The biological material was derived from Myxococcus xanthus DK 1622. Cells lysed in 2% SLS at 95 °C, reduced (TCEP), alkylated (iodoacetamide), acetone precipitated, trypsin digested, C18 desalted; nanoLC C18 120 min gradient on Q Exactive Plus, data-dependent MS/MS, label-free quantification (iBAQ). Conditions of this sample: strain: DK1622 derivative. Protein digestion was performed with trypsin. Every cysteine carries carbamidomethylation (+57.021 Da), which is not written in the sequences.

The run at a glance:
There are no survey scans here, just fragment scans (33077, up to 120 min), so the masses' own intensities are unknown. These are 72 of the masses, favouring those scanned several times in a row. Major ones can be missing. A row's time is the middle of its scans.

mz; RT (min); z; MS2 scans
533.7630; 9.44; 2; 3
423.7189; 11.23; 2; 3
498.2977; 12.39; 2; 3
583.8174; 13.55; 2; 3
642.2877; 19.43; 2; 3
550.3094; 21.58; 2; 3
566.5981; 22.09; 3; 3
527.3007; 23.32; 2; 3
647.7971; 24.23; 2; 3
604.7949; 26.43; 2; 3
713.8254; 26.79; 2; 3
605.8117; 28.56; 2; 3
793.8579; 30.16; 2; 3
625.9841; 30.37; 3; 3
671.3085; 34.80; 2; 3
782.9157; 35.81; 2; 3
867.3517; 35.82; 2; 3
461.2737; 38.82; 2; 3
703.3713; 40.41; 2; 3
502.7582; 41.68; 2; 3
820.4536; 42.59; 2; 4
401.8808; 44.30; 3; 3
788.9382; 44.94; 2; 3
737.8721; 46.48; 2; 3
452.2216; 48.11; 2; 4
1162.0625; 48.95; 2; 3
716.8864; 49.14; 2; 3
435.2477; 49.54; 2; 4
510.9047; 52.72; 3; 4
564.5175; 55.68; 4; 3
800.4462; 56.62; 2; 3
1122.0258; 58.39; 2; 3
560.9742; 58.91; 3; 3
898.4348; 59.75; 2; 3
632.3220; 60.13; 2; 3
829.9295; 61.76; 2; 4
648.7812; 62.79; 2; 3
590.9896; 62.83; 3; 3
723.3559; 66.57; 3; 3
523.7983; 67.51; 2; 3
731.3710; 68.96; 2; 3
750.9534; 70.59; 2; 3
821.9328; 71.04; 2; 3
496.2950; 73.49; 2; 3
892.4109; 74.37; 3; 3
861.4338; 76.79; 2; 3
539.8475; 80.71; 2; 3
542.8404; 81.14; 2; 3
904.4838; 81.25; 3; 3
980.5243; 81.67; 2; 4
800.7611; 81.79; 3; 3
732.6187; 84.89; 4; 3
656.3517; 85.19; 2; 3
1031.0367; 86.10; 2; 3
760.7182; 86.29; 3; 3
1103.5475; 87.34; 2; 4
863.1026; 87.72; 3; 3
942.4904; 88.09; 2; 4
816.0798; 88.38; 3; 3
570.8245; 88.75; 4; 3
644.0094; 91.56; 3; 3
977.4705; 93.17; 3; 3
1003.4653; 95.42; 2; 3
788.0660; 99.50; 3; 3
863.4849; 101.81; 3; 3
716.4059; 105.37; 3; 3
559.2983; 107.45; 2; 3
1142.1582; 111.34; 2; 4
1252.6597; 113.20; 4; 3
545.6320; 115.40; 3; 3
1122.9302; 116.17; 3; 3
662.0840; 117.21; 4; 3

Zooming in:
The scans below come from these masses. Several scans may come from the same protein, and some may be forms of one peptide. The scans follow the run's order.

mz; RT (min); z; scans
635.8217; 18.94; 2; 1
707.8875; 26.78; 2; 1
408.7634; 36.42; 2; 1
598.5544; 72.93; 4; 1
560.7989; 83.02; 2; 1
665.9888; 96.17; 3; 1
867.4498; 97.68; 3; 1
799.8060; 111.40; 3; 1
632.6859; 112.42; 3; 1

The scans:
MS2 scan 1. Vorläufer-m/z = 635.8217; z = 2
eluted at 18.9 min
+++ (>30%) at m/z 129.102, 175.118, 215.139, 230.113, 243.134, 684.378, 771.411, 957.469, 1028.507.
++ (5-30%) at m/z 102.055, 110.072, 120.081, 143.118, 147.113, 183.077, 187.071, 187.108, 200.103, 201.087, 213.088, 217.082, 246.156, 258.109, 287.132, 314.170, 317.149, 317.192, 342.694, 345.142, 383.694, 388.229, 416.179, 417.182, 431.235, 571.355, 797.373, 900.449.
What each peak is: y(1)+ +R = 175.118 | y(2)+ +A = 246.156 | y(3)+ +A = 317.192 | y(4)+ +A = 388.229 | y(7)+ +PAQ = 684.378 | y(7)++ = 342.694 | y(8)+ +S = 771.411 | y(9)+ +E = 900.449 | y(10)+ +G = 957.469 | y(11)+ +A = 1028.507 | b(2)+ +LE = 243.134 | b(3)+ +A = 314.170 | a(2)+ = 215.139 | int EA-H2O = 183.077 | int GE = 187.071 | int AQ = 200.103 | int EA = 201.087 | int ES = 217.082 | int EAG = 258.109 | int AGES = 345.142 | Imm-E = 102.055
Plausible peptides:
1. LEAGESPAQAAAR (very high, 99%)

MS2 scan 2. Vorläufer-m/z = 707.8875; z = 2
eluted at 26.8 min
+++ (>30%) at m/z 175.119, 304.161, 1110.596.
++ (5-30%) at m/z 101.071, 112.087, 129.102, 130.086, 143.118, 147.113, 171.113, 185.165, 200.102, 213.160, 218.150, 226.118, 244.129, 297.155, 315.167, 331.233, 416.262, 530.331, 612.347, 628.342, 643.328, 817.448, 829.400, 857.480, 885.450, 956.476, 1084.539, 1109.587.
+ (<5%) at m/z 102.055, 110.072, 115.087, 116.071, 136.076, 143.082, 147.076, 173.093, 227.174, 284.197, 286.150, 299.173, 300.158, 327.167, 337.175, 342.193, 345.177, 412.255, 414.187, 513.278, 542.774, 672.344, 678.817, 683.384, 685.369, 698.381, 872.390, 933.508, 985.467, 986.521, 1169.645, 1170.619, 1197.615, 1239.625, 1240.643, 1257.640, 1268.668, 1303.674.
What each peak is: y(1)+ +K = 147.113 | y(2)+ +A = 218.150 | y(3)+ +L = 331.233 | y(5)+ +AQ = 530.331 | b(2)+ +RE = 286.150 | b(4)+ +NI = 513.278 | b(5)+ +V = 612.347 | b(6)+ +A = 683.384 | b(6)++ = 342.193 | b(8)+ +SD = 885.450 | b(9)+ +A = 956.476 | b(10)+ +Q = 1084.539 | b(10)++ = 542.774 | b(11)+ +L = 1197.615 | b(12)+ +A = 1268.668 | y(1)-H2O+ = 129.102 | y(1)-NH3+ = 130.086 | y(12)-H2O+ = 1240.643 | int IVA = 284.197 | Imm-Q = 101.071 | Imm-E = 102.055 | Imm-R-NH3 = 112.087
Plausible peptides:
1. RENIVASDAQLAK (very high, 99%)

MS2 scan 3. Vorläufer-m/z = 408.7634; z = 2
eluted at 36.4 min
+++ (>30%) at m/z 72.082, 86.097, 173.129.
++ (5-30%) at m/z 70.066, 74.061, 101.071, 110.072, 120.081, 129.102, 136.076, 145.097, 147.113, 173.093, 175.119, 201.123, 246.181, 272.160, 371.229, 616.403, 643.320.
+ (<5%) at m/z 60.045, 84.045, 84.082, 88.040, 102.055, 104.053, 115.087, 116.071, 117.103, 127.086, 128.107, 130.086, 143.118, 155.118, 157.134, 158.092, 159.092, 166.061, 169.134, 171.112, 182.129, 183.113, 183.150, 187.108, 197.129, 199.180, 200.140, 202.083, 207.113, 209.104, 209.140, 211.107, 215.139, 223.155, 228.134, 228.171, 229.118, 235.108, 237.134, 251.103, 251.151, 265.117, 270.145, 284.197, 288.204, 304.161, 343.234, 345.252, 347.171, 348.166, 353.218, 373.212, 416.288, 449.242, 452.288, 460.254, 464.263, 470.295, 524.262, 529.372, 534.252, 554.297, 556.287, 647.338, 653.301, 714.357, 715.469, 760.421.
What each peak is: y(1)+ +K = 147.113 | y(2)+ +V = 246.181 | y(3)+ +V = 345.252 | y(4)+ +A = 416.288 | y(5)+ +I = 529.372 | y(6)+ +S = 616.403 | y(7)+ +V = 715.469 | b(2)+ +TV = 201.123 | y(1)-H2O+ = 129.102 | y(1)-NH3+ = 130.086 | y(2)-H2O+ = 228.171 | b(2)-H2O+ = 183.113 | b(3)-H2O+ = 270.145 | a(1)+ = 74.061 | a(2)+ = 173.129 | int AV-CO = 143.118 | int AV = 171.112 | int VS = 187.108 | int SIA = 272.160 | int IAV = 284.197 | int VSIA = 371.229 | Imm-S = 60.045 | Imm-V = 72.082 | Imm-K-NH3 = 84.082 | Imm-L/I = 86.097
Plausible peptides:
1. TVSIAVVK (very high, 99%)
Likely also present: VQVHLLTEER [z=3] - y(1)+ = 175.119 | b(2)+ = 228.134 | y(2)+ = 304.161 | b(4)+ = 464.263 | y(4)+ = 534.252 | y(5)+ = 647.338 | y(6)+ = 760.421

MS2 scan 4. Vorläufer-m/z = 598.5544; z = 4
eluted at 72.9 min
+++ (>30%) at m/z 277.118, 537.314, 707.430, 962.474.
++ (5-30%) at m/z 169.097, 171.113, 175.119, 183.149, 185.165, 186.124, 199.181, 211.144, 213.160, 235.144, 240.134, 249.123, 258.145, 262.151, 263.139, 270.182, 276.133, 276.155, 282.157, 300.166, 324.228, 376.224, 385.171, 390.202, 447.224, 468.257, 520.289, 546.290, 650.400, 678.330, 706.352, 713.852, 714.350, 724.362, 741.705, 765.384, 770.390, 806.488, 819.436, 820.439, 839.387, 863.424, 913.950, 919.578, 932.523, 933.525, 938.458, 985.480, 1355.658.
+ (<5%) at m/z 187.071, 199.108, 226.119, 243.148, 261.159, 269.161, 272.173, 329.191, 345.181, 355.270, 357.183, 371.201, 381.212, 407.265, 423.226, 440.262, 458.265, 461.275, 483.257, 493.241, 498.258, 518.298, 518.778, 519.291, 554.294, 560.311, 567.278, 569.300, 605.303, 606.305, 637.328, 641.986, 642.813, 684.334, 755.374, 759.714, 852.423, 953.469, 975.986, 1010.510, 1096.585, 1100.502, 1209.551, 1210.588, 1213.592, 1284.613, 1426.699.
What each peak is: y(2)+ +EK = 276.155 | y(3)+ +F = 423.226 | y(5)+ +GS = 567.278 | y(6)+ +F = 714.350 | y(8)+ +RD = 985.480 | y(8)++ = 493.241 | y(9)+ +D = 1100.502 | y(10)+ +I = 1213.592 | y(11)+ +A = 1284.613 | y(11)++ = 642.813 | y(12)+ +A = 1355.658 | y(12)++ = 678.330 | y(13)+ +A = 1426.699 | y(13)++ = 713.852 | y(14)++ +L = 770.390 | y(16)++ +GE = 863.424 | y(17)++ +T = 913.950 | y(18)++ +P = 962.474 | y(18)+++ = 641.986 | y(22)+++ = 741.705 | y(23)+++ +A = 765.384 | b(2)+ +PA = 169.097 | b(3)+ +G = 226.119 | b(6)+ +GGK = 468.257 | b(10)+ = 852.423 | b(11)++ +L = 483.257 | b(12)++ +A = 518.778 | b(13)++ +A = 554.294 | y(2)-H2O+ = 258.145 | y(18)-H2O++ = 953.469 | b(9)-NH3+ = 706.352 | b(21)-H2O++ = 975.986 | int GGGK = 300.166 | int PTGE = 385.171 | int PTGEL = 498.258
Plausible peptides:
1. PAGGGKPTGELAAAIDRDFGSFEK (high, 90%)
Likely also present: FELVGIPPAPR [z=2] - y(1)+ = 175.119 | y(2)+ = 272.173 | b(2)+ = 277.118 | b(3)+ = 390.202 | y(4)+ = 440.262 | y(5)+ = 537.314 | b(5)+ = 546.290 | y(6)+ = 650.400 | y(8)+ = 806.488 | y(9)+ = 919.578

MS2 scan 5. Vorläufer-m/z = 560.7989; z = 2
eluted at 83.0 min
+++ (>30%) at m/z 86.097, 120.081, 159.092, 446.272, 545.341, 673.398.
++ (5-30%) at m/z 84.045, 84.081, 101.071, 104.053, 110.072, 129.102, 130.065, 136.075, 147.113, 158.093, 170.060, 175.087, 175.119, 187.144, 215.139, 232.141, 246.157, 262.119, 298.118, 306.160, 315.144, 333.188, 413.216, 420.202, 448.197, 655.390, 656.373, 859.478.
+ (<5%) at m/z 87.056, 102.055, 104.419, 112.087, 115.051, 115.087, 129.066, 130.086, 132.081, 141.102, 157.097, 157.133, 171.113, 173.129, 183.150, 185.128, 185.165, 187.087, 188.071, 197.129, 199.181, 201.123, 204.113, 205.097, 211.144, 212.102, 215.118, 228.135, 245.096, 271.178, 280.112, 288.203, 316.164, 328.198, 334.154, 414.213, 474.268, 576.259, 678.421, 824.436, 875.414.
What each peak is: y(1)+ +R = 175.119 | y(2)+ +G = 232.141 | y(3)+ +T = 333.188 | y(4)+ +L = 446.272 | y(5)+ +V = 545.341 | y(6)+ +Q = 673.398 | y(7)+ +W = 859.478 | b(2)+ +GG = 115.051 | b(3)+ +F = 262.119 | b(4)+ +W = 448.197 | b(5)+ +Q = 576.259 | y(1)-NH3+ = 158.093 | y(3)-NH3+ = 316.164 | y(6)-H2O+ = 655.390 | y(6)-NH3+ = 656.373 | y(6)-H2O++ = 328.198 | a(2)+ = 87.056 | a(4)+ = 420.202 | int LT-CO = 187.144 | int LT-H2O = 197.129 | int GF = 205.097 | int LT = 215.139 | int QV = 228.135 | int FW-CO = 306.160 | int WQ = 315.144 | int FW = 334.154 | int WQV = 414.213 | Imm-Q-NH3 = 84.045 | Imm-L/I = 86.097 | Imm-Q = 101.071 | Imm-R-NH3 = 112.087 | Imm-F = 120.081 | Imm-W = 159.092
Plausible peptides:
1. GGFWQVLTGR (very high, 99%)

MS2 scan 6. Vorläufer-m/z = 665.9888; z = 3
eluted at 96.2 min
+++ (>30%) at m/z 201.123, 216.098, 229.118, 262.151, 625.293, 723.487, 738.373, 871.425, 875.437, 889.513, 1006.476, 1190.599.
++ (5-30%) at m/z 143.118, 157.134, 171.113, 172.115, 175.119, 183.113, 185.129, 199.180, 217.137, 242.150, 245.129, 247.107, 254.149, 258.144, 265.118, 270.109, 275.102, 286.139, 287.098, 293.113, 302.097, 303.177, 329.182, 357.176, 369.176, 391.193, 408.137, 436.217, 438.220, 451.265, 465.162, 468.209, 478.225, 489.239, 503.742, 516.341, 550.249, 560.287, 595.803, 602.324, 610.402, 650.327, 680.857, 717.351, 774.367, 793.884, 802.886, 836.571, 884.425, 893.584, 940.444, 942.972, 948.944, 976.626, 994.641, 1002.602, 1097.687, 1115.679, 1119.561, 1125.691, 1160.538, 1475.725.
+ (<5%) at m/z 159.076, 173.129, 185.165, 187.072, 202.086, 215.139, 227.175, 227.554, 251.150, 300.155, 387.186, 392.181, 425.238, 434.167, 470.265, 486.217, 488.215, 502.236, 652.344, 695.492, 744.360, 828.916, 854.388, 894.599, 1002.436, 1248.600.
What each peak is: y(1)+ +R = 175.119 | y(2)+ +S = 262.151 | y(3)+ +E = 391.193 | y(4)+ +S = 478.225 | y(5)+ +F = 625.293 | y(6)+ +L = 738.373 | y(7)+ +H = 875.437 | y(7)++ = 438.220 | y(8)+ +M = 1006.476 | y(8)++ = 503.742 | y(9)+ +L = 1119.561 | y(9)++ = 560.287 | y(10)+ +A = 1190.599 | y(10)++ = 595.803 | y(11)++ +L = 652.344 | y(12)++ +G = 680.857 | y(13)+ +D = 1475.725 | y(14)++ +E = 802.886 | y(15)++ +Y = 884.425 | y(16)++ +E = 948.944 | b(2)+ +VE = 229.118 | b(3)+ +Y = 392.181 | y(14)-H2O++ = 793.884 | a(2)+ = 201.123 | int GL-CO = 143.118 | int LA-CO = 157.134 | int GL = 171.113 | int LA = 185.129 | int GLA = 242.150 | int HL = 251.150 | int EY-CO = 265.118 | int EY-H2O = 275.102 | int DGL = 286.139 | int EY = 293.113 | int EDG = 302.097 | int DGLA = 357.176 | int YED = 408.137 | int YEDG = 465.162
Plausible peptides:
1. VEYEDGLALMHLFSESR (very high, 99%)

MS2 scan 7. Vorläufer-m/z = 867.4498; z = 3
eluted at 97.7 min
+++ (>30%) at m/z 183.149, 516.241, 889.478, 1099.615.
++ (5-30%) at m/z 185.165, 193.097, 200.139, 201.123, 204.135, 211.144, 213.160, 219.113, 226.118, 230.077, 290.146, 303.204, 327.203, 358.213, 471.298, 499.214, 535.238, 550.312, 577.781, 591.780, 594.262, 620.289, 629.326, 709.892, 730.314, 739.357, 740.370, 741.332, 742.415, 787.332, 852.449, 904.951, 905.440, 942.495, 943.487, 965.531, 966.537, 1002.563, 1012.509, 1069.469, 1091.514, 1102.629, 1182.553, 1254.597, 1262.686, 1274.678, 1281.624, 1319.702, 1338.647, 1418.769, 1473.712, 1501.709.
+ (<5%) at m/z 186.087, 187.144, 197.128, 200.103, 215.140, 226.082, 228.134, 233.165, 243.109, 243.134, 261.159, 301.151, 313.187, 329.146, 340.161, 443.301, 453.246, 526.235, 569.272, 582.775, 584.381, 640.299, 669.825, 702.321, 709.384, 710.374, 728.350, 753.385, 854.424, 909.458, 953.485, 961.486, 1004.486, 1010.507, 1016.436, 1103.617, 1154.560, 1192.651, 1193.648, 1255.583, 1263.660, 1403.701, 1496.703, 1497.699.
What each peak is: y(2)+ +DR = 290.146 | y(4)+ +PE = 516.241 | y(5)+ +L = 629.326 | y(6)+ +L = 742.415 | y(7)+ +F = 889.478 | y(8)+ +I = 1002.563 | y(9)+ +P = 1099.615 | y(9)++ = 550.312 | y(10)+ +Y = 1262.686 | y(11)+ +G = 1319.702 | y(12)+ +V = 1418.769 | y(12)++ = 709.892 | b(3)+ +GGD = 230.077 | b(4)+ +V = 329.146 | b(7)+ +TYH = 730.314 | b(8)+ +G = 787.332 | b(11)+ +PGQ = 1069.469 | b(11)++ = 535.238 | b(12)+ +L = 1182.553 | b(12)++ = 591.780 | b(13)+ +V = 1281.624 | b(14)+ +G = 1338.647 | b(14)++ = 669.825 | b(15)+ +Y = 1501.709 | y(4)-NH3+ = 499.214 | b(11)-H2O++ = 526.235 | b(12)-H2O++ = 582.775 | a(4)+ = 301.151 | a(7)+ = 702.321 | a(12)+ = 1154.560 | a(15)+ = 1473.712 | int PI-CO = 183.149 | int LV-CO = 185.165 | int GQ = 186.087 | int VT = 201.123 | int PI = 211.144 | int LV = 213.160 | int IF-CO = 233.165 | int IF = 261.159 | int GPGQ = 340.161 | int PIF = 358.213 | int PIFL = 471.298 | int PIFLL = 584.381
Plausible peptides:
1. GGDVTYHGPGQLVGYPIFLLPEDR (high, 90%)

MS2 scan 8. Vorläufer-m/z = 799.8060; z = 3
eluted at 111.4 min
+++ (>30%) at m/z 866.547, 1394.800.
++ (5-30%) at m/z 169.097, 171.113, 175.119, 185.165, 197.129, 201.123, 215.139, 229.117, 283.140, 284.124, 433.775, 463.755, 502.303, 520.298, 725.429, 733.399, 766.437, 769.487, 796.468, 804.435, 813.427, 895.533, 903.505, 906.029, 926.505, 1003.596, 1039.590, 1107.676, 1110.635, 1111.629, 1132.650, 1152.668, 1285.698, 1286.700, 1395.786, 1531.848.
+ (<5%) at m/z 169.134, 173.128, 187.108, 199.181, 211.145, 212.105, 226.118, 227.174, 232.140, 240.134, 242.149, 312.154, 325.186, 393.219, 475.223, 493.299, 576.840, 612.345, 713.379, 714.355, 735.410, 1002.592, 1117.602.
What each peak is: y(1)+ +R = 175.119 | y(2)+ +G = 232.140 | y(7)+ = 769.487 | y(8)+ +P = 866.547 | y(8)++ = 433.775 | y(9)+ +H = 1003.596 | y(9)++ = 502.303 | y(10)+ +E = 1132.650 | b(7)+ = 714.355 | b(8)+ +V = 813.427 | b(9)+ +L = 926.505 | b(9)++ = 463.755 | b(10)+ +L = 1039.590 | b(10)++ = 520.298 | b(11)+ +L = 1152.668 | b(11)++ = 576.840 | b(13)+ +LE = 1394.800 | b(14)+ +H = 1531.848 | b(14)++ = 766.437 | y(9)-H2O++ = 493.299 | int GL = 171.113 | int LS-CO = 173.128 | int LT-H2O = 197.129 | int LL-CO = 199.181 | int LS = 201.123 | int PI = 211.145 | int LT = 215.139 | int LL = 227.174
Plausible peptides:
1. RQGLSGDVLLLLEHPPILTLGR (very high, 99%)

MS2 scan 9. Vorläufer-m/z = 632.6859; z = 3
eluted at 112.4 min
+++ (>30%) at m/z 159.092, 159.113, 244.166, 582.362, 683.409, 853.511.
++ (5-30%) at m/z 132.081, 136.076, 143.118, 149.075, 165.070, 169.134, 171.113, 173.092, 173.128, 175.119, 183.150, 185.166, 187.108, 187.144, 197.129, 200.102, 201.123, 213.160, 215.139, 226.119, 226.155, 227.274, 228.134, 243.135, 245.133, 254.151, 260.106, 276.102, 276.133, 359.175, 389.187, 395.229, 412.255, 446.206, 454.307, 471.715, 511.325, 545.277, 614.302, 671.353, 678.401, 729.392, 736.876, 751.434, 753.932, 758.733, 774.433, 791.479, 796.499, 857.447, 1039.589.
What each peak is: y(2)+ +PK = 244.166 | y(4)+ +PI = 454.307 | y(5)+ +G = 511.325 | y(6)+ +A = 582.362 | y(7)+ +T = 683.409 | y(8)+ +I = 796.499 | y(9)+ +G = 853.511 | y(10)+ +W = 1039.589 | b(2)+ +SV = 187.108 | b(4)+ +MQ = 446.206 | b(5)+ +V = 545.277 | b(7)+ +LA = 729.392 | b(8)+ +Q = 857.447 | y(2)-H2O+ = 226.155 | a(2)+ = 159.113 | int GI-CO = 143.118 | int GI = 171.113 | int TA = 173.092 | int VL-CO = 185.166 | int IT-CO = 187.144 | int IT-H2O = 197.129 | int AQ = 200.102 | int VL = 213.160 | int IT = 215.139 | int AGP = 226.119 | int QV = 228.134 | int MQ = 260.106 | int VMQ = 359.175 | int QVLA = 412.255 | Imm-W = 159.092
Plausible peptides:
1. SVMQVLAQWGITAGPIPK (very high, 99%)

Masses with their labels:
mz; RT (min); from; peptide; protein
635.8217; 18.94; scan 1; LEAGESPAQAAAR; lipB
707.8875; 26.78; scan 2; RENIVASDAQLAK; lipB
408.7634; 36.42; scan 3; TVSIAVVK; lipB
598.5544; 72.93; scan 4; PAGGGKPTGELAAAIDRDFGSFEK; -
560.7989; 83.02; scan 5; GGFWQVLTGR; lipB
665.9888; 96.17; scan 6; VEYEDGLALMHLFSESR; lipB
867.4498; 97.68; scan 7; GGDVTYHGPGQLVGYPIFLLPEDR; lipB
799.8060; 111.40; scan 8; RQGLSGDVLLLLEHPPILTLGR; lipB
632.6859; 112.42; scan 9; SVMQVLAQWGITAGPIPK; lipB

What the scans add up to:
- Scans 1, 2, 3, 5, 6, 7, 8 and 9: 8 peptides of Octanoyltransferase (lipB, Q9X6X4). These scans cover residues 12-50, 54-66, 77-100, 113-130, 228-235 and 253-275 of its 357 residues.